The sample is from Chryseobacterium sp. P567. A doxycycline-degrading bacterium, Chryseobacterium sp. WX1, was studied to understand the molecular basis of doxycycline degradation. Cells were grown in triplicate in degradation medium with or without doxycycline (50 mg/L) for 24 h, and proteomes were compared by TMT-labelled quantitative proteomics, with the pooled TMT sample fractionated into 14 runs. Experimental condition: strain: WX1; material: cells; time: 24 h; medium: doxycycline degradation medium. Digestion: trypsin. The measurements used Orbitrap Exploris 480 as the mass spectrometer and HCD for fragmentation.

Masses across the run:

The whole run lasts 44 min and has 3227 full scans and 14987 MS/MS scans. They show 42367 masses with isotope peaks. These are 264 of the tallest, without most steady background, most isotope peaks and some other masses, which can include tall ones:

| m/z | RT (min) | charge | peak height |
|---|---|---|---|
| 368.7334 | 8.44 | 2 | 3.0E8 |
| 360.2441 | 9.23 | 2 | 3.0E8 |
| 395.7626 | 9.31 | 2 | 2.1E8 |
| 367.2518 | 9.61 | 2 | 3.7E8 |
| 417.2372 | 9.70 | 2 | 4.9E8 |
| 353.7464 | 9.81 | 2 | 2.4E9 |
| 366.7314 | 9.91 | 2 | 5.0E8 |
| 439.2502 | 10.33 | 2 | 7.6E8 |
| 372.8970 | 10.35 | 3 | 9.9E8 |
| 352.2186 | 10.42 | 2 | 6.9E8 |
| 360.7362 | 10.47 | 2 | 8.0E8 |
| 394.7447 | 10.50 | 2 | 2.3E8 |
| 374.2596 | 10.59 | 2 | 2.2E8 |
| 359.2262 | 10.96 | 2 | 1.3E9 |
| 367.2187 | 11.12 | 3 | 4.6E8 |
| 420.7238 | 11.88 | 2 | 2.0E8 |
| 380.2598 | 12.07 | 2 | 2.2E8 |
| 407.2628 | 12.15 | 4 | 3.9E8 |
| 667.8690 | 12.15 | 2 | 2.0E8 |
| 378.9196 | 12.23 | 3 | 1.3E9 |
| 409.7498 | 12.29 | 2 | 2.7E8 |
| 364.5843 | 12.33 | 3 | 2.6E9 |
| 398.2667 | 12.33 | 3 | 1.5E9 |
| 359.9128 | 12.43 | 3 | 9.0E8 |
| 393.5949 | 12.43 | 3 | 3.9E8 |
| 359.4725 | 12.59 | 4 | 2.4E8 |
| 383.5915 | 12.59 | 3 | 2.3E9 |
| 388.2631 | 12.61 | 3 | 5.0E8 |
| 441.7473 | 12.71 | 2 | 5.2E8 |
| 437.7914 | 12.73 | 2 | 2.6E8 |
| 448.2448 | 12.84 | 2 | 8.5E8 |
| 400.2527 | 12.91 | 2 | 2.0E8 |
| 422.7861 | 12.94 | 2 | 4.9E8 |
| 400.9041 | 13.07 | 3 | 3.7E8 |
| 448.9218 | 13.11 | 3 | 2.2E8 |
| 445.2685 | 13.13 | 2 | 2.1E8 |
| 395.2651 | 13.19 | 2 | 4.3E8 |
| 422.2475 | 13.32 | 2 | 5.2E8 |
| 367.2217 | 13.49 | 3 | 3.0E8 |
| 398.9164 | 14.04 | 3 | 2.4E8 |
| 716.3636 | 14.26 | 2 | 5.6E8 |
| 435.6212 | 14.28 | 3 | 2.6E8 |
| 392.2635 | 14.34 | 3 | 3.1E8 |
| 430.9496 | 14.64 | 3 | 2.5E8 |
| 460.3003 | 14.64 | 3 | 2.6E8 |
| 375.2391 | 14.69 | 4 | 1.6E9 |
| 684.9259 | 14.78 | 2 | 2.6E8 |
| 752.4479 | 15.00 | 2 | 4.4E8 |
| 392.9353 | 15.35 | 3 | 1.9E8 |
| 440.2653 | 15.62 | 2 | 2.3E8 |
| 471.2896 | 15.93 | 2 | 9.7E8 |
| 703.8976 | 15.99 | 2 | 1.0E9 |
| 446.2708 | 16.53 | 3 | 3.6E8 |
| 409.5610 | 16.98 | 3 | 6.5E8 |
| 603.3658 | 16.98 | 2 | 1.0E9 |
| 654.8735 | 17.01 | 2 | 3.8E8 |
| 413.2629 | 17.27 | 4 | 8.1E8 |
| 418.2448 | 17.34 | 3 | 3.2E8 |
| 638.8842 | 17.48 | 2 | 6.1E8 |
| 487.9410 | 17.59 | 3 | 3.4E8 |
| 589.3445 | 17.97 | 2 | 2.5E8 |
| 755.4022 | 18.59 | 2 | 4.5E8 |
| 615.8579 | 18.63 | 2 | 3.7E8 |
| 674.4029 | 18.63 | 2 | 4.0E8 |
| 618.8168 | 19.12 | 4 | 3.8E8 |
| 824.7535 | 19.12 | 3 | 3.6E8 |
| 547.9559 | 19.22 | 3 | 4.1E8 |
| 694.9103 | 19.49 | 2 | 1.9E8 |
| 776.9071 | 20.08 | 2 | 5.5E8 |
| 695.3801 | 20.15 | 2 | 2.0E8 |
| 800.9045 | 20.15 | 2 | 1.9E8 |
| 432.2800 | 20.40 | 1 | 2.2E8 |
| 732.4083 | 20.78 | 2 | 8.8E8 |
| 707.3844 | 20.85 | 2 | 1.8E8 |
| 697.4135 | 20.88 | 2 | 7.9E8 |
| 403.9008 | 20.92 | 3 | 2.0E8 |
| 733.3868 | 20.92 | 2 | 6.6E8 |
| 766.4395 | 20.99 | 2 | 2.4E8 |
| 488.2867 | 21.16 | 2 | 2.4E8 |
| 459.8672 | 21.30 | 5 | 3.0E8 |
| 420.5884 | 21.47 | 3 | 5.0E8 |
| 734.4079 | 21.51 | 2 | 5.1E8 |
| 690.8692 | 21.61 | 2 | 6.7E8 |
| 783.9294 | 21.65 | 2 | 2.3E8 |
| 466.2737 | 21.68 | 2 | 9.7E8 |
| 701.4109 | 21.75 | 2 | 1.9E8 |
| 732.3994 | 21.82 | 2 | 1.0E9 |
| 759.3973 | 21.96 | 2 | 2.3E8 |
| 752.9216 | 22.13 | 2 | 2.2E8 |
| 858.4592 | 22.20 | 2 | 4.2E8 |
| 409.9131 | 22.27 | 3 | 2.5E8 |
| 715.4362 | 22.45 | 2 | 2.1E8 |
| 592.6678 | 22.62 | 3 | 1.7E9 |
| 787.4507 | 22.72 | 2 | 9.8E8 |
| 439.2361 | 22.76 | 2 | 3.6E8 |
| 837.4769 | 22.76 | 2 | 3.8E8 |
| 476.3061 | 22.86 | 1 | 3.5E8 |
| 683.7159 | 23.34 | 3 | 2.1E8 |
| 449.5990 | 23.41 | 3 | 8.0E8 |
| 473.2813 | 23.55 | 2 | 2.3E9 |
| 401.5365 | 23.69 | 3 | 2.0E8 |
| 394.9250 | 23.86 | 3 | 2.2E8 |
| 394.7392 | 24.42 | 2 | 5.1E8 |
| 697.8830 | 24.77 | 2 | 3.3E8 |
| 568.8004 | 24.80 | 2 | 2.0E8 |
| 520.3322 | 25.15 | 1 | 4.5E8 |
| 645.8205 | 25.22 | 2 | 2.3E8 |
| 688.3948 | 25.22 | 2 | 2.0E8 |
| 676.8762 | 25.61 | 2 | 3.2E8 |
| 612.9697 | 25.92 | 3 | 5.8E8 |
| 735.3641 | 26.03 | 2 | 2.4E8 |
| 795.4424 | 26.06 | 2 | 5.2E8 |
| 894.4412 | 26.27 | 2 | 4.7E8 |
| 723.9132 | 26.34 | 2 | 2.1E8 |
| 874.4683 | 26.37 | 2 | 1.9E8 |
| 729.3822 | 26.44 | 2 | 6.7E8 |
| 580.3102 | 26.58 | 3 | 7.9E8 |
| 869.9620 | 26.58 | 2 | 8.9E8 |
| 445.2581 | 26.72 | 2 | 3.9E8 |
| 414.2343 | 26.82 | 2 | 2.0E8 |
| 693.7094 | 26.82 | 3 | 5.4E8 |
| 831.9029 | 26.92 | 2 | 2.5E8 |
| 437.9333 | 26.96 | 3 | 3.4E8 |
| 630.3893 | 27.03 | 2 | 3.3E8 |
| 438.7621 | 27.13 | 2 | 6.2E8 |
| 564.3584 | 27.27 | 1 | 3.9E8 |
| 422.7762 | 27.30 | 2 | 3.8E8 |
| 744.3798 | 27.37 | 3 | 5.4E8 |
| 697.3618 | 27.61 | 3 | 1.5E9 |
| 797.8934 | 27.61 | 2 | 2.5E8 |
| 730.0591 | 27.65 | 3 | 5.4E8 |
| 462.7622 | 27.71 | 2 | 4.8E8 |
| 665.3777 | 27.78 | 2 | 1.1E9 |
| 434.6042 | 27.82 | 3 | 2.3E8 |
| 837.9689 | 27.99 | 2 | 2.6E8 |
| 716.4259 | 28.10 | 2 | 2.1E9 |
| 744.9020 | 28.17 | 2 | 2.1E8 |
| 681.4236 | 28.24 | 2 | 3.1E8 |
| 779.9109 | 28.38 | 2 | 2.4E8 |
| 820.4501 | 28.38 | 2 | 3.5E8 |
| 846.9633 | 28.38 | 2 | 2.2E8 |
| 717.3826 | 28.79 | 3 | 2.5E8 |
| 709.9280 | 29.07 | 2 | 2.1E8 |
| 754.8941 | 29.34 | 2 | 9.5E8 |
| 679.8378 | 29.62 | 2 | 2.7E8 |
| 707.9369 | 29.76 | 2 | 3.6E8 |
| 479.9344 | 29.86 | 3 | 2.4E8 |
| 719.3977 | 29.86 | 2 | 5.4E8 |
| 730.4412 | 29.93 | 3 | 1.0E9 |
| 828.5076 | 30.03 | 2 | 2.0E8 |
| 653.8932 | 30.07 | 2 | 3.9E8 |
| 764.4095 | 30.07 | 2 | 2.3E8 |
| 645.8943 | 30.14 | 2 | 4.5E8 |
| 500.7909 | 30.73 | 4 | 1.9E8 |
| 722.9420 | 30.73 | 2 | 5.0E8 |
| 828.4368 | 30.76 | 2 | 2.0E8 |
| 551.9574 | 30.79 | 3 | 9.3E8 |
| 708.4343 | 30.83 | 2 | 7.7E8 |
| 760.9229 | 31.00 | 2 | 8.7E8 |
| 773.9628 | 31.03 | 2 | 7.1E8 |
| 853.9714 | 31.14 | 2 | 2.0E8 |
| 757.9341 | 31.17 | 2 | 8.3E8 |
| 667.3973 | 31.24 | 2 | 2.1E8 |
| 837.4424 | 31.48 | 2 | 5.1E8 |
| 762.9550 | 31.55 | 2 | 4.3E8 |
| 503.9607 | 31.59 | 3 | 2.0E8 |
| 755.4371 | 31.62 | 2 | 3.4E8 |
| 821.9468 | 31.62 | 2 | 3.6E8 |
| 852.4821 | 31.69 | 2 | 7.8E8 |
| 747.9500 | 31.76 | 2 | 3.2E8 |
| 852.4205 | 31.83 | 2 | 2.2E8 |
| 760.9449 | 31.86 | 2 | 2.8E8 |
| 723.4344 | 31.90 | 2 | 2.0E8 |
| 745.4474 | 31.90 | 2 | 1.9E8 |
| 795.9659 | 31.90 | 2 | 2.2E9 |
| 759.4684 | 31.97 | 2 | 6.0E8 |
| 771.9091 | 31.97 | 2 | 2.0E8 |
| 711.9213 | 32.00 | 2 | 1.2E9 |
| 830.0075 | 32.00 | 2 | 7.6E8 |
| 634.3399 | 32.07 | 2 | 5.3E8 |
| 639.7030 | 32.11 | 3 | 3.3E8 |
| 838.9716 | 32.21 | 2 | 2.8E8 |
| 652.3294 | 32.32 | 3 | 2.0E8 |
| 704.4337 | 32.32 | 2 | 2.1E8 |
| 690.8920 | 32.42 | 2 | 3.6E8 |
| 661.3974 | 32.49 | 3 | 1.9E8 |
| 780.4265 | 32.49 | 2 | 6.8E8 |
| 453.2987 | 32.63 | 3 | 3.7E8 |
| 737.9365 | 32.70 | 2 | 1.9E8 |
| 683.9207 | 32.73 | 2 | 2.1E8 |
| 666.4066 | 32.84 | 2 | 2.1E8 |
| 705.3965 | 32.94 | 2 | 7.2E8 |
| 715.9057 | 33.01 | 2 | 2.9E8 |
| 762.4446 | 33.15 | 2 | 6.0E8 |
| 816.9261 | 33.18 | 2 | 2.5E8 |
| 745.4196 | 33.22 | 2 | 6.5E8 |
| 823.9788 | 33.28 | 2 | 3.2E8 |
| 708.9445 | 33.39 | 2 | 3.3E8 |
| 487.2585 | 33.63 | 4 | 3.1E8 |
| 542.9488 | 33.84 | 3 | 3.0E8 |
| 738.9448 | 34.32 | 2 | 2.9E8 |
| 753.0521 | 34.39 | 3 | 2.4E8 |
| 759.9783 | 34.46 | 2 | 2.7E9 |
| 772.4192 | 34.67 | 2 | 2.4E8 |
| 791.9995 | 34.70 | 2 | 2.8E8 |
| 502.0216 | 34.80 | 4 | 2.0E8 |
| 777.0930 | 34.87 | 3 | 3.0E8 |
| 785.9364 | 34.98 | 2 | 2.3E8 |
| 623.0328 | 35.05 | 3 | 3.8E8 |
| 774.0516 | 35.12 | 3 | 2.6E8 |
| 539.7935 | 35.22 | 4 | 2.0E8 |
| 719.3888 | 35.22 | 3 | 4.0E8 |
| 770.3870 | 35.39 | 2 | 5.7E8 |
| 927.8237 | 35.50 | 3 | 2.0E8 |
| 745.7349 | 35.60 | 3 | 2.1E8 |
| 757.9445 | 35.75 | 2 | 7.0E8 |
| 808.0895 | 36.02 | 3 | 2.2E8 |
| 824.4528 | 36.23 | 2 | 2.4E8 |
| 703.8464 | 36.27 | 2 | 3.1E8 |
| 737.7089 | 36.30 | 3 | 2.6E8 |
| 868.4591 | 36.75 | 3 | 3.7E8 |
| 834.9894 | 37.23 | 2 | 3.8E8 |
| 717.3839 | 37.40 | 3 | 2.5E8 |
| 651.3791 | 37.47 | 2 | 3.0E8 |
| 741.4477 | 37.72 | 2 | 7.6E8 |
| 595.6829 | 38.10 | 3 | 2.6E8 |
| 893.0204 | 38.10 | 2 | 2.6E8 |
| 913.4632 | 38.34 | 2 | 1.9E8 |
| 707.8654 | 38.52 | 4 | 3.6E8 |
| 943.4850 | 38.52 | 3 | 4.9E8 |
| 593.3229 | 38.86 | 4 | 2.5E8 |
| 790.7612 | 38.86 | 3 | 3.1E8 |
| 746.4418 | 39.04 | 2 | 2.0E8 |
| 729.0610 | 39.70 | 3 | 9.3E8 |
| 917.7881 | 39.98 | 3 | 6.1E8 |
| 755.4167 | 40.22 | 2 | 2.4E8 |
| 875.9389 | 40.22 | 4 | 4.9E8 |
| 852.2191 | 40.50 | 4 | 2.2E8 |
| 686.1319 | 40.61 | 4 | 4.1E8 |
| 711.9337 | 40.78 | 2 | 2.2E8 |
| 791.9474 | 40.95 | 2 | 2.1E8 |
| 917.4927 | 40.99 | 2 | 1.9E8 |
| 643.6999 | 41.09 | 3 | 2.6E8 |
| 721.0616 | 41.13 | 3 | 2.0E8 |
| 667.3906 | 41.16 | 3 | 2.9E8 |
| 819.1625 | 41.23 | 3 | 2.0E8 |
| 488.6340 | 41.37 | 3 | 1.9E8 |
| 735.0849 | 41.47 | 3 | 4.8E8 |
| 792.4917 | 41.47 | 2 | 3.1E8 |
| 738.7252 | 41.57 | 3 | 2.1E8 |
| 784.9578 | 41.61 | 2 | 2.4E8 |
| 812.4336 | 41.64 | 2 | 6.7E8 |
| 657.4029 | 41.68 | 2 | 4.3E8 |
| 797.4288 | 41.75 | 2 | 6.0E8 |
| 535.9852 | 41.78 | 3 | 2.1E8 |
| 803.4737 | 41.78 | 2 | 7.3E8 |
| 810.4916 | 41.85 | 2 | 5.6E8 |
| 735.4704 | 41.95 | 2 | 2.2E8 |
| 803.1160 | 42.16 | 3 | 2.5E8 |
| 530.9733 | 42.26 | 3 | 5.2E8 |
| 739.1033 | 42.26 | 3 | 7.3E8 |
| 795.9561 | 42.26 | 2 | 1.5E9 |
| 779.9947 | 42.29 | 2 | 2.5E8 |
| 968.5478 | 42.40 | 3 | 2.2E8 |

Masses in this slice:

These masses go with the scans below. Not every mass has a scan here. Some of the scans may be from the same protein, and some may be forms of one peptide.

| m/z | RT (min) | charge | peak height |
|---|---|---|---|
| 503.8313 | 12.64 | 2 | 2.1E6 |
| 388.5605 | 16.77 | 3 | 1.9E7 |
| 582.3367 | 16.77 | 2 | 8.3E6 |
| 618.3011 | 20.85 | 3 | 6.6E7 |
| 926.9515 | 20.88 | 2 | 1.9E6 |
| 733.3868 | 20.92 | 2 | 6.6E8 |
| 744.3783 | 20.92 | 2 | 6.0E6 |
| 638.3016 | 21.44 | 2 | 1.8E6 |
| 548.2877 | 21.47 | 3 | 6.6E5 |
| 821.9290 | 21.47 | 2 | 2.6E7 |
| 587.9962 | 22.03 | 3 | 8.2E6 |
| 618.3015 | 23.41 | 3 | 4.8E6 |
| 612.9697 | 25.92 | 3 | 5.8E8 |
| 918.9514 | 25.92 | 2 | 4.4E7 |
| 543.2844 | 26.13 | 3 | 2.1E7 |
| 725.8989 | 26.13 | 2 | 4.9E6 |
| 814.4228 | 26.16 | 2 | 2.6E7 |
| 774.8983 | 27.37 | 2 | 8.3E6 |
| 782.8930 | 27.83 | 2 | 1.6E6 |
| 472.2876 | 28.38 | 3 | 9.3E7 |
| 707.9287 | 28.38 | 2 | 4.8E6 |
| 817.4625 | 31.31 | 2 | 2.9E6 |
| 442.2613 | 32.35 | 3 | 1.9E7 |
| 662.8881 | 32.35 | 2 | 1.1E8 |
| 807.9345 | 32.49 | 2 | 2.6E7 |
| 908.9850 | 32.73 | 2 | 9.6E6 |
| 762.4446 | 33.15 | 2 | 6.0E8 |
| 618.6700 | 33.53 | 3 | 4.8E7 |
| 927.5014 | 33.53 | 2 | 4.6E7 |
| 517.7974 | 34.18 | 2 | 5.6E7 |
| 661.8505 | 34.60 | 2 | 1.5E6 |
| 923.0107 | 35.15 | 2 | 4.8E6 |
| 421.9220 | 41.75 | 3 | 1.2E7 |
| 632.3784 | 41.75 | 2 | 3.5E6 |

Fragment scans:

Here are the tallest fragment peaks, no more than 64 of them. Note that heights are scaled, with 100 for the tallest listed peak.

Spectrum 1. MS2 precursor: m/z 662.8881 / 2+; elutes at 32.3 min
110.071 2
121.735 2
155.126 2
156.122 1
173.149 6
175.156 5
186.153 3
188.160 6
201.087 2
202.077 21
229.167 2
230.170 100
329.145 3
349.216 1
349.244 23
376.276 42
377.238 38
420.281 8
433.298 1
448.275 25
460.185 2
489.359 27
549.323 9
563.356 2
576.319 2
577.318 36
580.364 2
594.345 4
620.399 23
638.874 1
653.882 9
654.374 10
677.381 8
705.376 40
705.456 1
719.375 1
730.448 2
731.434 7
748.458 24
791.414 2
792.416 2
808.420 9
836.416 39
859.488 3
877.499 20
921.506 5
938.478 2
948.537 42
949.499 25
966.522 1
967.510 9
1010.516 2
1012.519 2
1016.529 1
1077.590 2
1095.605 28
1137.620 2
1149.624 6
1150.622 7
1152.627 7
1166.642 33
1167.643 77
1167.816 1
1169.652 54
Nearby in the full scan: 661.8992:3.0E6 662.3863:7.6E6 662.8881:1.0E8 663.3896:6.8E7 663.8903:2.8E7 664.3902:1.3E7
Peak identities:
- 376.276: y1
- 489.359: y2
- 620.399: y3
- 748.458: y4
- 877.499: y5
- 948.537: y6
- 377.238: b1
- 448.275: b2
- 577.318: b3
- 705.376: b4
- 836.416: b5
- 949.499: b6
- 730.448: y4-H2O
- 731.434: y4-NH3
- 859.488: y5-H2O
- 349.244: a1
- 420.281: a2
- 549.323: a3
- 677.381: a4
- 808.420: a5
- 921.506: a6
- 653.882: precursor-H2O++
- 654.374: precursor-NH3++
- 201.087: internal-AE
- 329.145: internal-AEQ
- 460.185: internal-AEQM
- 230.170: intact tag
Rank 1: [TMT6plex]-FAEQMLK[TMT6plex]
Match confidence: 99%

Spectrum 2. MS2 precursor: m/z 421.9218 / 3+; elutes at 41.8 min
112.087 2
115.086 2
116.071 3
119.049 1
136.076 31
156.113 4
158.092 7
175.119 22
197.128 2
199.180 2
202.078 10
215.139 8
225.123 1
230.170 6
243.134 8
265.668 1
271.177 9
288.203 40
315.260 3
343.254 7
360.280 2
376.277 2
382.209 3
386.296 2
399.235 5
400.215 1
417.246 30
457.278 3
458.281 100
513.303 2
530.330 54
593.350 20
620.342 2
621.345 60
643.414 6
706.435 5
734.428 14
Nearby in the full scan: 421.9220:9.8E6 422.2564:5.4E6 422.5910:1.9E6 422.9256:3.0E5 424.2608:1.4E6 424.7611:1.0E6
Peak identities:
- 175.119: y1
- 288.203: y2
- 417.246: y3
- 530.330: y4
- 265.668: y4++
- 643.414: y5
- 343.254: b1
- 458.281: b2
- 621.345: b3
- 734.428: b4
- 158.092: y1-NH3
- 271.177: y2-NH3
- 399.235: y3-H2O
- 400.215: y3-NH3
- 513.303: y4-NH3
- 315.260: a1
- 593.350: a3
- 706.435: a4
- 215.139: internal-LE-CO
- 225.123: internal-LE-H2O
- 243.134: internal-LE
- 112.087: Imm-R-NH3
- 136.076: Imm-Y
- 230.170: intact tag
Rank 1: [TMT6plex]-IDYLLELR
Match confidence: 99%

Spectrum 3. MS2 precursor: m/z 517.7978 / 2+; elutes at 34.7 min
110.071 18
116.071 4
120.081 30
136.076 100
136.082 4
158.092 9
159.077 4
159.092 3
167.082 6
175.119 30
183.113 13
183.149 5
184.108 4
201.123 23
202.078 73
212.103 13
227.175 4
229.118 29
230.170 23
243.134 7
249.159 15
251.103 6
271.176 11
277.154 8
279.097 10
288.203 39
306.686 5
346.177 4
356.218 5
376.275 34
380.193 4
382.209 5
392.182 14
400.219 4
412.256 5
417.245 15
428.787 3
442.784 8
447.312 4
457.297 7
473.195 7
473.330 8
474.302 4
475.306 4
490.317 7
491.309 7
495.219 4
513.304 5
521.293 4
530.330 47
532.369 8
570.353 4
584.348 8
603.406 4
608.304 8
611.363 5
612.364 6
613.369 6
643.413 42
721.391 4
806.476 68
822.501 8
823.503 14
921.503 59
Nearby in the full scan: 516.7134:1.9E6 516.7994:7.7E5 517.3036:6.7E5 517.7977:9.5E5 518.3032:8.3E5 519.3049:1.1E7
Against scan 2, the neutral mass is about 229.16 Da lighter. The peaks in common include that scan's y1, y2, y3, y4 and y5. Shifted by that mass: that scan's b2 to 229.118, b3 to 392.182.
Peak identities:
- 175.119: y1
- 288.203: y2
- 417.245: y3
- 530.330: y4
- 643.413: y5
- 806.476: y6
- 921.503: y7
- 229.118: b2
- 392.182: b3
- 158.092: y1-NH3
- 271.176: y2-NH3
- 400.219: y3-NH3
- 513.304: y4-NH3
- 201.123: a2
- 227.175: internal-LL
- 243.134: internal-LE
- 249.159: internal-YL-CO
- 251.103: internal-DY-CO
- 277.154: internal-YL
- 279.097: internal-DY
- 356.218: internal-LLE
- 136.076: Imm-Y
Rank 1: IDYLLELR
Match confidence: 99%

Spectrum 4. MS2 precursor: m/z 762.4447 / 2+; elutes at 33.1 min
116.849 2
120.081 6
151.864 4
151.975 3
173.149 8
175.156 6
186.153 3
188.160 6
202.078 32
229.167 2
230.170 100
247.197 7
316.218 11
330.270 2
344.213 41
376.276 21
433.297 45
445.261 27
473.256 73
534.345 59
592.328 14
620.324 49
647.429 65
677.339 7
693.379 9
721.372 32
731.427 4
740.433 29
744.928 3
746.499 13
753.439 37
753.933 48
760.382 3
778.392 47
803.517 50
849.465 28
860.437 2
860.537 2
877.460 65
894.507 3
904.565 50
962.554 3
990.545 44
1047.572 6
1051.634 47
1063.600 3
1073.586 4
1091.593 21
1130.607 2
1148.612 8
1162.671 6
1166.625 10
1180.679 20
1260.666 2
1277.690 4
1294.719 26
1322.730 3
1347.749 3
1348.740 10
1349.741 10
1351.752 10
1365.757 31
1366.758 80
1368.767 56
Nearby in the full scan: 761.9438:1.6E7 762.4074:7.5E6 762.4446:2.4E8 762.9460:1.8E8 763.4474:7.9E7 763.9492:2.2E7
Peak identities:
- 376.276: y1
- 433.297: y2
- 534.345: y3
- 647.429: y4
- 746.499: y5
- 803.517: y6
- 904.565: y7
- 1051.634: y8
- 1180.679: y9
- 344.213: b1
- 473.256: b2
- 620.324: b3
- 721.372: b4
- 778.392: b5
- 877.460: b6
- 990.545: b7
- 1091.593: b8
- 1148.612: b9
- 1162.671: y9-H2O
- 760.382: b5-H2O
- 860.437: b6-NH3
- 1073.586: b8-H2O
- 1130.607: b9-H2O
- 316.218: a1
- 445.261: a2
- 592.328: a3
- 693.379: a4
- 849.465: a6
- 962.554: a7
- 1063.600: a8
- 753.439: precursor-H2O++
- 753.933: precursor-NH3++
- 120.081: Imm-F
- 230.170: intact tag
Rank 1: [TMT6plex]-NEFTGVLTGK[TMT6plex]
Match confidence: 99%

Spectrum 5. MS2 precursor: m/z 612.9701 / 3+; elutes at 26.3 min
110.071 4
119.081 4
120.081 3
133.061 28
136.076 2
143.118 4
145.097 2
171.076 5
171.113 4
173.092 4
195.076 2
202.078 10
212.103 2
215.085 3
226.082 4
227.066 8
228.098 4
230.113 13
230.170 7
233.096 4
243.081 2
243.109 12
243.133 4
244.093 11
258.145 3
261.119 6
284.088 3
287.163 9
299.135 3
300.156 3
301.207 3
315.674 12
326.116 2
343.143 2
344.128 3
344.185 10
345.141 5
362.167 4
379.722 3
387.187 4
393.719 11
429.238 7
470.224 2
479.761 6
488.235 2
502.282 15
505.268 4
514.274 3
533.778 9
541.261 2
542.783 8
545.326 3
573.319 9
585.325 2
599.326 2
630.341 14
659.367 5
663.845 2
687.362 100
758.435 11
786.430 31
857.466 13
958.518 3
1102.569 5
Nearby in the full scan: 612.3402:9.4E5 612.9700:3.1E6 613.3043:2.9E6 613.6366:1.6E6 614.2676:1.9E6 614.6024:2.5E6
Peak identities:
- 133.061: y1
- 261.119: y2
- 362.167: y3
- 301.207: b1
- 502.282: b3
- 573.319: b4
- 630.341: b5
- 687.362: b6
- 786.430: b7
- 857.466: b8
- 958.518: b9
- 1102.569: b11
- 243.109: y2-H2O
- 244.093: y2-NH3
- 345.141: y3-NH3
- 545.326: a4
- 659.367: a6
- 758.435: a7
- 143.118: internal-VA-CO
- 145.097: internal-AT-CO
- 171.113: internal-VA
- 173.092: internal-AT
- 212.103: internal-TQ-H2O
- 215.085: internal-MT-H2O
- 230.113: internal-TQ
- 233.096: internal-MT
- 243.133: internal-LE
- 258.145: internal-SGL
- 300.156: internal-GLE
- 387.187: internal-SGLE
- 230.170: intact tag
Rank 1: [TMT6plex]-ASNAGGVATSGLEMTQN
Match confidence: 99%

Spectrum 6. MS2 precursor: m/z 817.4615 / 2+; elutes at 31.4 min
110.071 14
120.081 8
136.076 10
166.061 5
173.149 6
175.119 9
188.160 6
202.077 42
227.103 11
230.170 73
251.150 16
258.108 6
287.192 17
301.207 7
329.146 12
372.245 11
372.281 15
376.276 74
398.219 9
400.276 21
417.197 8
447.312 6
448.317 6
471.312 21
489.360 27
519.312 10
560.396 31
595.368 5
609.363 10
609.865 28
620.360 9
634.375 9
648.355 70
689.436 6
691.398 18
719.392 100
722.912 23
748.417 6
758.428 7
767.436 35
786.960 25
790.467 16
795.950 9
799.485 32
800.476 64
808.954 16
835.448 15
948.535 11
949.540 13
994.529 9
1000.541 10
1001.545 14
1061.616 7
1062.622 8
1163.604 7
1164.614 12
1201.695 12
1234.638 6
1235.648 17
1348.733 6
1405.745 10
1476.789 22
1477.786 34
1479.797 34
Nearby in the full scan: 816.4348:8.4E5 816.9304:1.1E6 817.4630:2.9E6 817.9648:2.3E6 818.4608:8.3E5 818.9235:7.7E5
Peak identities:
- 417.197: y4
- 1000.541: y10
- 1163.604: y11
- 1234.638: y12
- 287.192: b1
- 400.276: b2
- 471.312: b3
- 634.375: b4
- 691.398: b5
- 748.417: b6
- 835.448: b7
- 948.535: b8
- 1061.616: b9
- 609.363: b10++
- 372.281: a2
- 136.076: Imm-Y
- 230.170: intact tag
- 949.540: b8 M+1
- 1062.622: b9 M+1
Rank 1: [TMT6plex]-GLAYGGSLIRPEAT
Match confidence: 99%

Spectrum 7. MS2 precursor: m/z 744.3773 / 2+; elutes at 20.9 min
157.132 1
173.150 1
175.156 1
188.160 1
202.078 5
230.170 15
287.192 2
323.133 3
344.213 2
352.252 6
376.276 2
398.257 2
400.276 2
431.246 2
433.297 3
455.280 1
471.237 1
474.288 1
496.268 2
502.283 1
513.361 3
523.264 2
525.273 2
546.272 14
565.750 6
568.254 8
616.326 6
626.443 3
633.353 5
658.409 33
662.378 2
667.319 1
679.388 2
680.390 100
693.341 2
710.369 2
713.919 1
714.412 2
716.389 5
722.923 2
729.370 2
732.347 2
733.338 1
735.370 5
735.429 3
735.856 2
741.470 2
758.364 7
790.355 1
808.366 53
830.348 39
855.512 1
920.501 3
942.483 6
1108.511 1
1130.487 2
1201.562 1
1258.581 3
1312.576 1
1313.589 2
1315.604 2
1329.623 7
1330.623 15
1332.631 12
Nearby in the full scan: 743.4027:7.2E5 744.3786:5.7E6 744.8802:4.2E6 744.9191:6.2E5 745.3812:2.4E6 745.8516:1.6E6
Peak identities:
- 376.276: y1
- 433.297: y2
- 658.409: y4
- 942.483: y6
- 1201.562: y9
- 287.192: b1
- 344.213: b2
- 431.246: b3
- 546.272: b4
- 693.341: b5
- 830.348: b6
- 735.370: precursor-H2O++
- 230.170: intact tag
Rank 1: [TMT6plex]-GGSDFDPQGK[TMT6plex] with a sodium ion in place of a proton (+21.982 Da) (unlocalised)
Match confidence: 90%

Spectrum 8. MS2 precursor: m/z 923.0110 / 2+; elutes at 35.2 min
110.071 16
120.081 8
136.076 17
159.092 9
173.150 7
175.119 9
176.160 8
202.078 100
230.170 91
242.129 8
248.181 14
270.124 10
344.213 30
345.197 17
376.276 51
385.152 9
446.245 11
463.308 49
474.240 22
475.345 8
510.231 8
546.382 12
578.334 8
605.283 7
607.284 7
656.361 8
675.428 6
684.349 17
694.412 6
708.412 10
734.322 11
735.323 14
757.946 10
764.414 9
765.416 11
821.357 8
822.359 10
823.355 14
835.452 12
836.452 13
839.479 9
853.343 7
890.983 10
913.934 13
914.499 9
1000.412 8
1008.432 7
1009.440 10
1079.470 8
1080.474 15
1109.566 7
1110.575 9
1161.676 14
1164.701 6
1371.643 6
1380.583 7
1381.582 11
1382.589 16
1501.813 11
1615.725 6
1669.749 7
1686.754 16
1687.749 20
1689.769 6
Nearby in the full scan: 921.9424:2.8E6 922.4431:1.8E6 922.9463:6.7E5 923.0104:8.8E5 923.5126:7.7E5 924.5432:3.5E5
Peak identities:
- 376.276: y1
- 475.345: y2
- 546.382: y3
- 675.428: y4
- 1161.676: y8
- 1501.813: y11
- 344.213: b1
- 684.349: b4
- 656.361: a4
- 914.499: precursor-NH3++
- 120.081: Imm-F
- 230.170: intact tag
Rank 1: [TMT6plex]-NPNEPEFLQ[Deamidated]AVK[TMT6plex]
Match confidence: 99%

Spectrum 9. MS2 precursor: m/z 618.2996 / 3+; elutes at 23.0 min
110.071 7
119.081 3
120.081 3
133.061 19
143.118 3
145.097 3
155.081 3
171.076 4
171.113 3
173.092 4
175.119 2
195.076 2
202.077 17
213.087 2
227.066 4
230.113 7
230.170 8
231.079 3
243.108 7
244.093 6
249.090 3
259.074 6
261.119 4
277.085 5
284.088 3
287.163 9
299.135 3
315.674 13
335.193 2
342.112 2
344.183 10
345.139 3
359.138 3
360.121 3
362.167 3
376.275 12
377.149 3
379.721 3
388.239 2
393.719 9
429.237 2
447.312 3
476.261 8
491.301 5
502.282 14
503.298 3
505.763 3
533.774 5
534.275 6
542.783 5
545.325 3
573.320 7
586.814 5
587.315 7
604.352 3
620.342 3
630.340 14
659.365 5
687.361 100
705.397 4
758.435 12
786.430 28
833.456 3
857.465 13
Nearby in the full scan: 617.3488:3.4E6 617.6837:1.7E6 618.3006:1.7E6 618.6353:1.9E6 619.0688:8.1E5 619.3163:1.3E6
Relative to scan 5, the neutral mass is about 15.99 Da heavier. Shared peaks include that scan's b4, b5, b6, b7, b8, y1, y2 and y3.
Peak identities:
- 133.061: y1
- 261.119: y2
- 362.167: y3
- 388.239: b2
- 502.282: b3
- 573.320: b4
- 630.340: b5
- 687.361: b6
- 786.430: b7
- 857.465: b8
- 243.108: y2-H2O
- 244.093: y2-NH3
- 345.139: y3-NH3
- 545.325: a4
- 659.365: a6
- 758.435: a7
- 143.118: internal-VA-CO
- 145.097: internal-AT-CO
- 155.081: internal-AT-H2O
- 171.113: internal-VA
- 173.092: internal-AT
- 230.113: internal-TQ
- 231.079: internal-M[Oxidation]T-H2O
- 249.090: internal-M[Oxidation]T
- 259.074: internal-EM[Oxidation]-H2O
- 277.085: internal-EM[Oxidation]
- 359.138: internal-M[Oxidation]TQ-H2O
- 377.149: internal-M[Oxidation]TQ
- 230.170: intact tag
Rank 1: [TMT6plex]-ASNAGGVATSGLEM[Oxidation]TQN
Match confidence: 99%

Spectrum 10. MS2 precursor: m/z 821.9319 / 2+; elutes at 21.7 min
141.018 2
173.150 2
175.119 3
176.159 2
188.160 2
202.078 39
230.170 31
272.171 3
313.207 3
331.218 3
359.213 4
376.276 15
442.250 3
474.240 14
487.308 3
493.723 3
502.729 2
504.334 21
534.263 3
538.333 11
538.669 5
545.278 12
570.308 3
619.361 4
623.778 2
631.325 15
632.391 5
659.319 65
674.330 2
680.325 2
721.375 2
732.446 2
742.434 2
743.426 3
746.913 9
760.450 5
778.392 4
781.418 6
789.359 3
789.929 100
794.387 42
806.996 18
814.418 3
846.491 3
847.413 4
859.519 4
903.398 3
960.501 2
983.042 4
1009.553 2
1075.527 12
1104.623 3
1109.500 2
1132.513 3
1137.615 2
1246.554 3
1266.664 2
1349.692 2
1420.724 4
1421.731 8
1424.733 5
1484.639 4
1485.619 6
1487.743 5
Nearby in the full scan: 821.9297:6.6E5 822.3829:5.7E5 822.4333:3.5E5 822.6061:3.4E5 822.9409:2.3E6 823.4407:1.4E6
Peak identities:
- 376.276: y1
- 504.334: y2
- 619.361: y3
- 732.446: y4
- 846.491: y5
- 1009.553: y6
- 1137.615: y7
- 1266.664: y8
- 487.308: y2-NH3
- 442.250: b2-CH4SO
- 570.308: b3-CH4SO
- 847.413: b5-CH4SO
- 960.501: b6-CH4SO
- 1075.527: b7-CH4SO
- 789.929: precursor-CH4SO++
- 230.170: intact tag
Rank 1: [TMT6plex]-M[Oxidation]EQYNIDQK[TMT6plex]
Match confidence: 90%

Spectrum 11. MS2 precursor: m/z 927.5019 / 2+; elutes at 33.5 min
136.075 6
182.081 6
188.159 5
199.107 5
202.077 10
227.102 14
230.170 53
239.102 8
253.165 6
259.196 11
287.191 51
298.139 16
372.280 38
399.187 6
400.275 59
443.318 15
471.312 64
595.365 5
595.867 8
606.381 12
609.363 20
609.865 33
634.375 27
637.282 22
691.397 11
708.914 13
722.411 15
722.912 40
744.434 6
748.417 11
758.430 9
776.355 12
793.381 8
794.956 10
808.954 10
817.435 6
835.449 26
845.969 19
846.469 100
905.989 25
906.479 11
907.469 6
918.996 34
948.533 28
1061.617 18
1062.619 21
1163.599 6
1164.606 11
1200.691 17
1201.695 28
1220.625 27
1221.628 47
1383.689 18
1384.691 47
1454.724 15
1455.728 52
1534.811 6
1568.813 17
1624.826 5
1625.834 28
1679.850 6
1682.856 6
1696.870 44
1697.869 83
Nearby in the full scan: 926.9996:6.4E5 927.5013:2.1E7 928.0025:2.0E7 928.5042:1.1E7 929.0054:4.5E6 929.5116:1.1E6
Compared with scan 6, the neutral mass is about 220.08 Da heavier. The peaks in common include scan 6's b3, b4, b5, b6, b7, b8, b9 and b10++. Shifted by that mass: that scan's y4 to 637.282 (y6 here), y10 to 1220.625 (y12 here), y11 to 1383.689 (y13 here), y12 to 1454.724 (y14 here).
Peak identities:
- 182.081: y1
- 239.102: y2
- 637.282: y6
- 793.381: y7
- 1163.599: y11
- 1220.625: y12
- 1383.689: y13
- 1454.724: y14
- 287.191: b1
- 400.275: b2
- 471.312: b3
- 634.375: b4
- 691.397: b5
- 748.417: b6
- 835.449: b7
- 948.533: b8
- 1061.617: b9
- 609.363: b10++
- 722.411: b12++
- 776.355: y7-NH3
- 817.435: b7-H2O
- 1200.691: b10-NH3
- 259.196: a1
- 372.280: a2
- 443.318: a3
- 606.381: a4
- 199.107: internal-PE-CO
- 227.102: internal-PE
- 298.139: internal-PEA
- 399.187: internal-PEAT
- 136.075: Imm-Y
- 230.170: intact tag
- 1062.619: b9 M+1
Rank 1: [TMT6plex]-GLAYGGSLIRPEATGY
Match confidence: 99%

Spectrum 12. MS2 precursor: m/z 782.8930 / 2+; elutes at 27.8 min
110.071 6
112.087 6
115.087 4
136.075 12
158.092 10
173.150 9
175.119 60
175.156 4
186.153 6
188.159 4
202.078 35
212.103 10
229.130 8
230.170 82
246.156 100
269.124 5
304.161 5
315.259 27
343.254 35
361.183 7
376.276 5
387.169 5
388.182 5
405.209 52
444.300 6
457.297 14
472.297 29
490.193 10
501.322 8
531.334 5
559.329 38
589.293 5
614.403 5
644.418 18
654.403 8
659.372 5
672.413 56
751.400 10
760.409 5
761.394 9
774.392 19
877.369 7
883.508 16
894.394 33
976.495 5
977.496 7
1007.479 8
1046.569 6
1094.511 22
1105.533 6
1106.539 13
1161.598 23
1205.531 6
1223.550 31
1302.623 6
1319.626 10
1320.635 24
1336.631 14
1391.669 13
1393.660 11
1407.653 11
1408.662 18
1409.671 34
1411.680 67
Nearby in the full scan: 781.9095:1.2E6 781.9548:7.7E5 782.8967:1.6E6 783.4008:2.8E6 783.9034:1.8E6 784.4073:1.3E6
Peak identities:
- 175.119: y1
- 246.156: y2
- 361.183: y3
- 589.293: y5
- 343.254: b1
- 457.297: b2
- 659.372: b3
- 976.495: b6
- 1105.533: b7
- 1319.626: b9
- 158.092: y1-NH3
- 229.130: y2-NH3
- 315.259: a1
- 112.087: Imm-R-NH3
- 230.170: intact tag
Rank 1: [TMT6plex]-LNW[Oxidation]TSEEVDAR
Match confidence: 90%

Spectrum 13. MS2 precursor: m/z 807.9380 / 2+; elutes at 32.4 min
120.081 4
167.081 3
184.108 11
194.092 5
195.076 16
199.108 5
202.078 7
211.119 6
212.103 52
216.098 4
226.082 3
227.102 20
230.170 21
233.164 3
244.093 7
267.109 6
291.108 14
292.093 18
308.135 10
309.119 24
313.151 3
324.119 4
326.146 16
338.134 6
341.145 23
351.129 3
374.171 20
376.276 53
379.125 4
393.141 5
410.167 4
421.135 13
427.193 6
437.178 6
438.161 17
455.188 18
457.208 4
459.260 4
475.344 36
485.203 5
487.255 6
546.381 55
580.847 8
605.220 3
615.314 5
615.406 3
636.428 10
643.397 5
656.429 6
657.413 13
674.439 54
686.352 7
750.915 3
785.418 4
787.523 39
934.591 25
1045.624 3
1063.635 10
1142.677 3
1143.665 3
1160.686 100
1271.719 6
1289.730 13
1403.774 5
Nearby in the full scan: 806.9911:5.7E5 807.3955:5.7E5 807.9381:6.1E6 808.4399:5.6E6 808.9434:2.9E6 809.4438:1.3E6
Relative to scan 8, this peptide measures about 230.15 Da lighter. Shared peaks include scan 8's y1, y2 and y3.
Peak identities:
- 376.276: y1
- 475.344: y2
- 546.381: y3
- 674.439: y4
- 787.523: y5
- 934.591: y6
- 1063.635: y7
- 1160.686: y8
- 580.847: y8++
- 1289.730: y9
- 1403.774: y10
- 750.915: y11++
- 212.103: b2
- 326.146: b3
- 455.188: b4
- 656.429: y4-H2O
- 657.413: y4-NH3
- 1045.624: y7-H2O
- 1142.677: y8-H2O
- 1143.665: y8-NH3
- 1271.719: y9-H2O
- 194.092: b2-H2O
- 195.076: b2-NH3
- 308.135: b3-H2O
- 309.119: b3-NH3
- 437.178: b4-H2O
- 438.161: b4-NH3
- 184.108: a2
- 427.193: a4
- 199.108: internal-EP-CO
- 216.098: internal-NE-CO
- 226.082: internal-NE-H2O
- 227.102: internal-EP
- 244.093: internal-NE
- 341.145: internal-PNE
- 374.171: internal-PEF
- 487.255: internal-PEFL
- 615.314: internal-PEFLQ
- 686.352: internal-PEFLQA
- 120.081: Imm-F
- 230.170: intact tag
Rank 1: NPNEPEFLQAVK[TMT6plex]
Match confidence: 99%

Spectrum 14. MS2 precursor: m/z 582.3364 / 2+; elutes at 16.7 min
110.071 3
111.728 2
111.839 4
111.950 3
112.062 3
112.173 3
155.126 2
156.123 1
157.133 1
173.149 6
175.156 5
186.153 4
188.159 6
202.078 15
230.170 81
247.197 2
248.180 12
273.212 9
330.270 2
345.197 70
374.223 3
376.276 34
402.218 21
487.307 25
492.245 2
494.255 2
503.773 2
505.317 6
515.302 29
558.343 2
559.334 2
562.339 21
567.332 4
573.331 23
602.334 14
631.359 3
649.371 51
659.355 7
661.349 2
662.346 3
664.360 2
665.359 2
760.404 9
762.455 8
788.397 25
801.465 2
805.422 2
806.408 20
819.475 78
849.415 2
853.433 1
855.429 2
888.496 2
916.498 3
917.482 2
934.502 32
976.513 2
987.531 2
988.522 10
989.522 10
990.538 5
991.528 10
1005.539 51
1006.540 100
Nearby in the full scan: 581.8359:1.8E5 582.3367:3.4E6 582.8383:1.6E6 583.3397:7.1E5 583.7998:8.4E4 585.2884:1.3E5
Peak identities:
- 376.276: y1
- 505.317: y2
- 562.339: y3
- 649.371: y4
- 762.455: y5
- 819.475: y6
- 345.197: b1
- 402.218: b2
- 515.302: b3
- 602.334: b4
- 659.355: b5
- 788.397: b6
- 631.359: y4-H2O
- 801.465: y6-H2O
- 374.223: a2
- 487.307: a3
- 760.404: a6
- 573.331: precursor-H2O++
- 230.170: intact tag
Rank 1: [TMT6plex]-DGISGEK[TMT6plex]
Match confidence: 95%

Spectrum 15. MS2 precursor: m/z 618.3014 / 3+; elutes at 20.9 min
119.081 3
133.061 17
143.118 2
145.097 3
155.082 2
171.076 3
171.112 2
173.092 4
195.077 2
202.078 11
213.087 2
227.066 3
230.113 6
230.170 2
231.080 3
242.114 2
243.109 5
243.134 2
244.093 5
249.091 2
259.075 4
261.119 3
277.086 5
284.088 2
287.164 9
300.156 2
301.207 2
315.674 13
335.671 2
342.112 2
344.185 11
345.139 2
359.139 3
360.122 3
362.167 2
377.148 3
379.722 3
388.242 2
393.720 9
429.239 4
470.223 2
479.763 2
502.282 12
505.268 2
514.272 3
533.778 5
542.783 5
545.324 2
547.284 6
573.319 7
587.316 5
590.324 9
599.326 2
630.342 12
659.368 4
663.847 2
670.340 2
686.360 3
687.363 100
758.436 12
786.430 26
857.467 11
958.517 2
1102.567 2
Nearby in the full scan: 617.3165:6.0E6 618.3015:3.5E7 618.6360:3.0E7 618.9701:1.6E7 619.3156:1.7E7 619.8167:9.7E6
The same precursor as scan 9, but 2 min earlier. Recurring here: that scan's b4, b5, b6, b7, b8, y1, y2 and y3.
Peak identities:
- 133.061: y1
- 261.119: y2
- 362.167: y3
- 301.207: b1
- 388.242: b2
- 502.282: b3
- 573.319: b4
- 630.342: b5
- 687.363: b6
- 786.430: b7
- 857.467: b8
- 958.517: b9
- 1102.567: b11
- 243.109: y2-H2O
- 244.093: y2-NH3
- 345.139: y3-NH3
- 670.340: b6-NH3
- 545.324: a4
- 659.368: a6
- 758.436: a7
- 143.118: internal-VA-CO
- 145.097: internal-AT-CO
- 155.082: internal-AT-H2O
- 171.112: internal-VA
- 173.092: internal-AT
- 230.113: internal-TQ
- 231.080: internal-M[Oxidation]T-H2O
- 243.134: internal-LE
- 249.091: internal-M[Oxidation]T
- 259.075: internal-EM[Oxidation]-H2O
- 277.086: internal-EM[Oxidation]
- 300.156: internal-GLE
- 359.139: internal-M[Oxidation]TQ-H2O
- 377.148: internal-M[Oxidation]TQ
- 230.170: intact tag
Rank 1: [TMT6plex]-ASNAGGVATSGLEM[Oxidation]TQN
Match confidence: 99%

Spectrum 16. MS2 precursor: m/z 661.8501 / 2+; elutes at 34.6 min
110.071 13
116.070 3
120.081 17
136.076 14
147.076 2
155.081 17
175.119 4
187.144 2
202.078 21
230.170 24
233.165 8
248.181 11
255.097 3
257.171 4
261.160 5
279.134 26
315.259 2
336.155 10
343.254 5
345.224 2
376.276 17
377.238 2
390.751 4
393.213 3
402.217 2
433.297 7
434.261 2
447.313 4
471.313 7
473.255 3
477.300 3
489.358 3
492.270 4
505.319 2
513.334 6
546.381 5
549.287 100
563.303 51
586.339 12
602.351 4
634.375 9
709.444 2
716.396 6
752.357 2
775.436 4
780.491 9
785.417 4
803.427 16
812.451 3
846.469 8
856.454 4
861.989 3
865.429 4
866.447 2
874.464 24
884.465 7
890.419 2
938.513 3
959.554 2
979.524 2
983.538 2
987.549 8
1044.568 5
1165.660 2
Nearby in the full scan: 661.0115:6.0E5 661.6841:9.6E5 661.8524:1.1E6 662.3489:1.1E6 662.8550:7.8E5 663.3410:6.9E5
Peak identities:
- 279.134: y2
- 336.155: y3
- 343.254: b1
- 471.313: b2
- 602.351: b3
- 716.396: b4
- 803.427: b5
- 874.464: b6
- 987.549: b7
- 1044.568: b8
- 785.417: b5-H2O
- 856.454: b6-H2O
- 315.259: a1
- 775.436: a5
- 846.469: a6
- 959.554: a7
- 136.076: Imm-Y
- 230.170: intact tag
Rank 1: [TMT6plex]-IQMNSAIGPY
Match confidence: 99%

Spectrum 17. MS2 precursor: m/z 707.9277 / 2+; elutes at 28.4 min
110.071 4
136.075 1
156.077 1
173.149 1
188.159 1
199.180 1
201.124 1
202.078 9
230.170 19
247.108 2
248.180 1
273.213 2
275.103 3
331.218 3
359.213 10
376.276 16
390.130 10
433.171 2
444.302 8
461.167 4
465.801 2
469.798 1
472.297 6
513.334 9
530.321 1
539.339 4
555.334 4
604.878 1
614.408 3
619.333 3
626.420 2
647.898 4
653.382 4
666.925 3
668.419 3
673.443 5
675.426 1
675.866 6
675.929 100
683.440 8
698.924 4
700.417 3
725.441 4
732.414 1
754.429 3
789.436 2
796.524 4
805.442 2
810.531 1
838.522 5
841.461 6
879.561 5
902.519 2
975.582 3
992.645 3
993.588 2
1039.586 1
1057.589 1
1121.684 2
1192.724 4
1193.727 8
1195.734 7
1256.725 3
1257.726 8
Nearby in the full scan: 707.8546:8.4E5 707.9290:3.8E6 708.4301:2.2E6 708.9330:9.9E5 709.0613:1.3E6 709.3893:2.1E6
Peak identities:
- 376.276: y1
- 513.334: y2
- 626.420: y3
- 683.440: y4
- 796.524: y5
- 359.213: b1
- 472.297: b2
- 619.333: b3
- 732.414: b4
- 789.436: b5
- 902.519: b6
- 1039.586: b7
- 879.561: y6-CH4SO
- 992.645: y7-CH4SO
- 555.334: b3-CH4SO
- 668.419: b4-CH4SO
- 725.441: b5-CH4SO
- 838.522: b6-CH4SO
- 975.582: b7-CH4SO
- 331.218: a1
- 444.302: a2
- 675.929: precursor-CH4SO++
- 698.924: precursor-H2O++
- 110.071: Imm-H
- 230.170: intact tag
Rank 1: [TMT6plex]-EIM[Oxidation]IGIHK[TMT6plex]
Match confidence: 99%

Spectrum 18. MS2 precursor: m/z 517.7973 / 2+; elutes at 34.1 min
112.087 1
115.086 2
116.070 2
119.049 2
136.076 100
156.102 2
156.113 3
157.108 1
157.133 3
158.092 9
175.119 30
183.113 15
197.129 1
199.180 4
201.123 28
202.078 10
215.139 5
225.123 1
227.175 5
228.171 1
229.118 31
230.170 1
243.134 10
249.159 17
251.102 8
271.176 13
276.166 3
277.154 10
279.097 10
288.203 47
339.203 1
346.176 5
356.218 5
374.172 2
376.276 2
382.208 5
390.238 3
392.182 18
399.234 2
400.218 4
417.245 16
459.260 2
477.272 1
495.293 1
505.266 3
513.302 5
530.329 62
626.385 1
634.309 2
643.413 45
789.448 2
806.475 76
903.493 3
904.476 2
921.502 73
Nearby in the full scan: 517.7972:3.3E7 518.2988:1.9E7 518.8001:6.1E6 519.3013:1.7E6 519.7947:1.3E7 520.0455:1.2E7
Same precursor as scan 3. Recurring here: that scan's b3, y1, y2, y3, y4, y5, y6 and y7.
Peak identities:
- 175.119: y1
- 288.203: y2
- 417.245: y3
- 530.329: y4
- 643.413: y5
- 806.475: y6
- 921.502: y7
- 229.118: b2
- 392.182: b3
- 505.266: b4
- 157.108: y1-H2O
- 158.092: y1-NH3
- 271.176: y2-NH3
- 399.234: y3-H2O
- 400.218: y3-NH3
- 513.302: y4-NH3
- 626.385: y5-NH3
- 789.448: y6-NH3
- 903.493: y7-H2O
- 904.476: y7-NH3
- 374.172: b3-H2O
- 201.123: a2
- 477.272: a4
- 199.180: internal-LL-CO
- 215.139: internal-LE-CO
- 225.123: internal-LE-H2O
- 227.175: internal-LL
- 243.134: internal-LE
- 249.159: internal-YL-CO
- 251.102: internal-DY-CO
- 277.154: internal-YL
- 279.097: internal-DY
- 356.218: internal-LLE
- 390.238: internal-YLL
- 112.087: Imm-R-NH3
- 136.076: Imm-Y
Rank 1: IDYLLELR
Match confidence: 99%

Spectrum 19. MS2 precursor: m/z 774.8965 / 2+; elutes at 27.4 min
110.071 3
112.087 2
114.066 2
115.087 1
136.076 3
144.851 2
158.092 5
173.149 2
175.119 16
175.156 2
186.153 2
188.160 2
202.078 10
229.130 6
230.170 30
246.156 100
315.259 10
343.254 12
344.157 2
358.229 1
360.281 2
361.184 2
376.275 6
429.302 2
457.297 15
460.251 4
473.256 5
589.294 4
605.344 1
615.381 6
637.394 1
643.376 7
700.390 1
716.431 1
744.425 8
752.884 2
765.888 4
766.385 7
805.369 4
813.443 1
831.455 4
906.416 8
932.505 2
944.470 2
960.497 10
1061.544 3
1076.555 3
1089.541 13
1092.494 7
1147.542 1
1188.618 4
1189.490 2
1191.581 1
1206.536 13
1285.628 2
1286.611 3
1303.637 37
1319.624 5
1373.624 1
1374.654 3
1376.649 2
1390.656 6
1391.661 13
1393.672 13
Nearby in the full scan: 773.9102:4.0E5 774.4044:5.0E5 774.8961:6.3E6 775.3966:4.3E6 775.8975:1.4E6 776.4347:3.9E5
Relative to scan 12, this peptide measures about 15.99 Da lighter. Shared peaks include that scan's b1, b2, y1, y2, y3 and y5. Shifted by that mass: that scan's b3 to 643.376, b6 to 960.497, b7 to 1089.541, b9 to 1303.637.
Peak identities:
- 175.119: y1
- 246.156: y2
- 361.184: y3
- 460.251: y4
- 589.294: y5
- 805.369: y7
- 906.416: y8
- 1092.494: y9
- 1206.536: y10
- 343.254: b1
- 457.297: b2
- 643.376: b3
- 744.425: b4
- 831.455: b5
- 960.497: b6
- 1089.541: b7
- 1188.618: b8
- 1303.637: b9
- 158.092: y1-NH3
- 229.130: y2-NH3
- 344.157: y3-NH3
- 813.443: b5-H2O
- 1285.628: b9-H2O
- 1286.611: b9-NH3
- 315.259: a1
- 429.302: a2
- 615.381: a3
- 716.431: a4
- 932.505: a6
- 1061.544: a7
- 765.888: precursor-H2O++
- 766.385: precursor-NH3++
- 112.087: Imm-R-NH3
- 230.170: intact tag
Rank 1: [TMT6plex]-LNWTSEEVDAR
Match confidence: 99%

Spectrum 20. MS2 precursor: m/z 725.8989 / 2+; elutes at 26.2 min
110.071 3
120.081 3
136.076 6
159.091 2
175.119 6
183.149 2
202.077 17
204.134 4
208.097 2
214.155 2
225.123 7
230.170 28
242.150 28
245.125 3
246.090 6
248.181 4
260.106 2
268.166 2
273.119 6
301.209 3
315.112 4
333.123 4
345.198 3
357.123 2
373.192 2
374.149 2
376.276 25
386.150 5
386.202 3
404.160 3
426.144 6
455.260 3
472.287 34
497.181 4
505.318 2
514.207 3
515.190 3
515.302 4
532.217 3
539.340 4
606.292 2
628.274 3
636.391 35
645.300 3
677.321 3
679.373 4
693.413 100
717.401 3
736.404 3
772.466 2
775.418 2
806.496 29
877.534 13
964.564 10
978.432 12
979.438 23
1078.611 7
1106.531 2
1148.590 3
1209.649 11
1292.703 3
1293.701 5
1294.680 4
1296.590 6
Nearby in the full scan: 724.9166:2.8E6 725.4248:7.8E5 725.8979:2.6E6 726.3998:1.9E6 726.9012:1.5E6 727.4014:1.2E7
Peak identities:
- 376.276: y1
- 539.340: y2
- 636.391: y3
- 693.413: y4
- 806.496: y5
- 877.534: y6
- 964.564: y7
- 1078.611: y8
- 1209.649: y9
- 242.150: b2
- 373.192: b3
- 645.300: b6
- 225.123: b2-NH3
- 628.274: b6-NH3
- 214.155: a2
- 345.198: a3
- 246.090: internal-MN
- 260.106: internal-QM
- 268.166: internal-IGP
- 273.119: internal-NSA
- 315.112: internal-MNS-H2O
- 333.123: internal-MNS
- 374.149: internal-QMN
- 386.202: internal-NSAI
- 404.160: internal-MNSA
- 136.076: Imm-Y
- 230.170: intact tag
Rank 1: IQMNSAIGPYK[TMT6plex]
Match confidence: 99%

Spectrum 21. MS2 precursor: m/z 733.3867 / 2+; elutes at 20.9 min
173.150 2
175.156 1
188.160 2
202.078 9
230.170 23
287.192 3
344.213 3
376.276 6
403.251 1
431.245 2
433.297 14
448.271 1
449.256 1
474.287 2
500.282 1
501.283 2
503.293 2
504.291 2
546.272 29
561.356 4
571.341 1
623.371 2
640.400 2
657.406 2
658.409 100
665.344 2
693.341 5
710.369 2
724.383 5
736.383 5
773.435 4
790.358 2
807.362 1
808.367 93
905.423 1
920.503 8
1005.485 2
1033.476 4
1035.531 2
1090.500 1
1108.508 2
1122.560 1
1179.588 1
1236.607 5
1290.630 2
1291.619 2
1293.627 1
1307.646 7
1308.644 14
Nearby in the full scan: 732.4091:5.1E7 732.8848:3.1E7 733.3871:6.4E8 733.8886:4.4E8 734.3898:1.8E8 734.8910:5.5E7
Compared with scan 7, this peptide measures about 21.98 Da lighter. The peaks in common include that scan's b1, b2, b3, b4, b5, y1, y2 and y4. Shifted by that mass: scan 7's b6 to 808.367, y6 to 920.503, y9 to 1179.588.
Peak identities:
- 376.276: y1
- 433.297: y2
- 561.356: y3
- 658.409: y4
- 773.435: y5
- 920.503: y6
- 1035.531: y7
- 1122.560: y8
- 1179.588: y9
- 287.192: b1
- 344.213: b2
- 431.245: b3
- 546.272: b4
- 693.341: b5
- 808.367: b6
- 905.423: b7
- 1033.476: b8
- 1090.500: b9
- 640.400: y4-H2O
- 790.358: b6-H2O
- 403.251: a3
- 665.344: a5
- 1005.485: a8
- 724.383: precursor-H2O++
- 230.170: intact tag
Rank 1: [TMT6plex]-GGSDFDPQGK[TMT6plex]
Match confidence: 99%

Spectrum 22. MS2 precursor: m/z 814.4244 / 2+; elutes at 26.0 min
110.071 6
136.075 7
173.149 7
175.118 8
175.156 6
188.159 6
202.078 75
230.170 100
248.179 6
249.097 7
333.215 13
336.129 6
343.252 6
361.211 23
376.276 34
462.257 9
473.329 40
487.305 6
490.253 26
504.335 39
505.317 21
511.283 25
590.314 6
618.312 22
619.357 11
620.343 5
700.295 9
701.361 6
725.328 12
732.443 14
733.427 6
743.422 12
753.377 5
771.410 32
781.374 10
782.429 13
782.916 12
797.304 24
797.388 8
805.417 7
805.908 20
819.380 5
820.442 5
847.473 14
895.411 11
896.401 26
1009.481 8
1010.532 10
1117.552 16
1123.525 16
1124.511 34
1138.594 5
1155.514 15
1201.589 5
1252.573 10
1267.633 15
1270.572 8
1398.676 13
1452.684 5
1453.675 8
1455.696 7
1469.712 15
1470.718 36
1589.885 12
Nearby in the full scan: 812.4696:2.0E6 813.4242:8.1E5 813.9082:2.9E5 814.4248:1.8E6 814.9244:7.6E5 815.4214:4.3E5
Compared with scan 10, the neutral mass is about 15.02 Da lighter. The peaks in common include that scan's y1, y2, y3 and y4.
Peak identities:
- 376.276: y1
- 504.335: y2
- 619.357: y3
- 732.443: y4
- 847.473: y5
- 1010.532: y6
- 1138.594: y7
- 1267.633: y8
- 361.211: b1
- 490.253: b2
- 618.312: b3
- 781.374: b4
- 896.401: b5
- 1009.481: b6
- 1124.511: b7
- 1252.573: b8
- 487.305: y2-NH3
- 333.215: a1
- 462.257: a2
- 590.314: a3
- 753.377: a4
- 805.417: precursor-H2O++
- 805.908: precursor-NH3++
- 136.075: Imm-Y
- 230.170: intact tag
Rank 1: [TMT6plex]-MEQYN[Deamidated]IDQK[TMT6plex]
Match confidence: 99%

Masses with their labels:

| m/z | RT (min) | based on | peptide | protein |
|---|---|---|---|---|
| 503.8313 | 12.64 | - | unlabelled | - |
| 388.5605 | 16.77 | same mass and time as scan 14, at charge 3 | [TMT6plex]-DGISGEK[TMT6plex] | Glutamate dehydrogenase (A0A411DRP5) |
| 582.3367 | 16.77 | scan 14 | [TMT6plex]-DGISGEK[TMT6plex] | Glutamate dehydrogenase (A0A411DRP5) |
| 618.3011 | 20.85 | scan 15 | [TMT6plex]-ASNAGGVATSGLEM[Oxidation]TQN | Glutamate dehydrogenase (A0A411DRP5) |
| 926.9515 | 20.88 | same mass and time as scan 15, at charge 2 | [TMT6plex]-ASNAGGVATSGLEM[Oxidation]TQN | Glutamate dehydrogenase (A0A411DRP5) |
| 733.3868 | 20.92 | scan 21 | [TMT6plex]-GGSDFDPQGK[TMT6plex] | Glutamate dehydrogenase (A0A411DRP5) |
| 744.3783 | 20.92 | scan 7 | [TMT6plex]-GGSDFDPQGK[TMT6plex], carrying a sodium ion in place of a proton (+21.982 Da) at an undetermined site | Glutamate dehydrogenase (A0A411DRP5) |
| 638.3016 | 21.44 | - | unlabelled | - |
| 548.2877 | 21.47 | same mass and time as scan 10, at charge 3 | [TMT6plex]-M[Oxidation]EQYNIDQK[TMT6plex] | Glutamate dehydrogenase (A0A411DRP5) |
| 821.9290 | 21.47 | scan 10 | [TMT6plex]-M[Oxidation]EQYNIDQK[TMT6plex] | Glutamate dehydrogenase (A0A411DRP5) |
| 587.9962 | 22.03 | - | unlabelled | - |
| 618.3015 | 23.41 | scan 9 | [TMT6plex]-ASNAGGVATSGLEM[Oxidation]TQN | Glutamate dehydrogenase (A0A411DRP5) |
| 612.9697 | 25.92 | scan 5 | [TMT6plex]-ASNAGGVATSGLEMTQN | Glutamate dehydrogenase (A0A411DRP5) |
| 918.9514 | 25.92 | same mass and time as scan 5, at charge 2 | [TMT6plex]-ASNAGGVATSGLEMTQN | Glutamate dehydrogenase (A0A411DRP5) |
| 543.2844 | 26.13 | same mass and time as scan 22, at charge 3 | [TMT6plex]-MEQYN[Deamidated]IDQK[TMT6plex] | Glutamate dehydrogenase (A0A411DRP5) |
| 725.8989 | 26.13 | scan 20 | IQMNSAIGPYK[TMT6plex] | Glutamate dehydrogenase (A0A411DRP5) |
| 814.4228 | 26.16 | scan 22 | [TMT6plex]-MEQYN[Deamidated]IDQK[TMT6plex] | Glutamate dehydrogenase (A0A411DRP5) |
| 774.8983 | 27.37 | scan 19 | [TMT6plex]-LNWTSEEVDAR | Glutamate dehydrogenase (A0A411DRP5) |
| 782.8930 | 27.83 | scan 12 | [TMT6plex]-LNW[Oxidation]TSEEVDAR | Glutamate dehydrogenase (A0A411DRP5) |
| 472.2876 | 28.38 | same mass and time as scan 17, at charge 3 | [TMT6plex]-EIM[Oxidation]IGIHK[TMT6plex] | Glutamate dehydrogenase (A0A411DRP5) |
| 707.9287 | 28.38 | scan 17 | [TMT6plex]-EIM[Oxidation]IGIHK[TMT6plex] | Glutamate dehydrogenase (A0A411DRP5) |
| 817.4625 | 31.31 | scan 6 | [TMT6plex]-GLAYGGSLIRPEAT | Glutamate dehydrogenase (A0A411DRP5) |
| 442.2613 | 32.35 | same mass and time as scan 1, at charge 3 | [TMT6plex]-FAEQMLK[TMT6plex] | Glutamate dehydrogenase (A0A411DRP5) |
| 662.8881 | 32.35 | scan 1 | [TMT6plex]-FAEQMLK[TMT6plex] | Glutamate dehydrogenase (A0A411DRP5) |
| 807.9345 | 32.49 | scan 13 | NPNEPEFLQAVK[TMT6plex] | Glutamate dehydrogenase (A0A411DRP5) |
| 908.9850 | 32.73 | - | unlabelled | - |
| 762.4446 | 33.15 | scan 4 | [TMT6plex]-NEFTGVLTGK[TMT6plex] | Glutamate dehydrogenase (A0A411DRP5) |
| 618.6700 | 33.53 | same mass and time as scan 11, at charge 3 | [TMT6plex]-GLAYGGSLIRPEATGY | Glutamate dehydrogenase (A0A411DRP5) |
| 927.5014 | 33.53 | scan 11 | [TMT6plex]-GLAYGGSLIRPEATGY | Glutamate dehydrogenase (A0A411DRP5) |
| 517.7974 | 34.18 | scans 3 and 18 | IDYLLELR | Glutamate dehydrogenase (A0A411DRP5) |
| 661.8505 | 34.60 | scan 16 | [TMT6plex]-IQMNSAIGPY | Glutamate dehydrogenase (A0A411DRP5) |
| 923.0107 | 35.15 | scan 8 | [TMT6plex]-NPNEPEFLQ[Deamidated]AVK[TMT6plex] | Glutamate dehydrogenase (A0A411DRP5) |
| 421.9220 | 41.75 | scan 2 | [TMT6plex]-IDYLLELR | Glutamate dehydrogenase (A0A411DRP5) |
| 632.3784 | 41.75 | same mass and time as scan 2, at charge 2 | [TMT6plex]-IDYLLELR | Glutamate dehydrogenase (A0A411DRP5) |

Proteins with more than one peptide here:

- Scans 1, 2, 3, 4, 5, 6, 7, 8, 9, 10, 11, 12, 13, 14, 15, 16, 17, 18, 19, 20, 21 and 22: 14 peptides of Glutamate dehydrogenase (EU348_18330, A0A411DRP5, Chryseobacterium indologenes). These scans cover residues 1-9, 21-32, 85-95, 132-141, 191-216, 221-227, 275-289, 375-391, 395-405 and 408-415 of its 452 residues.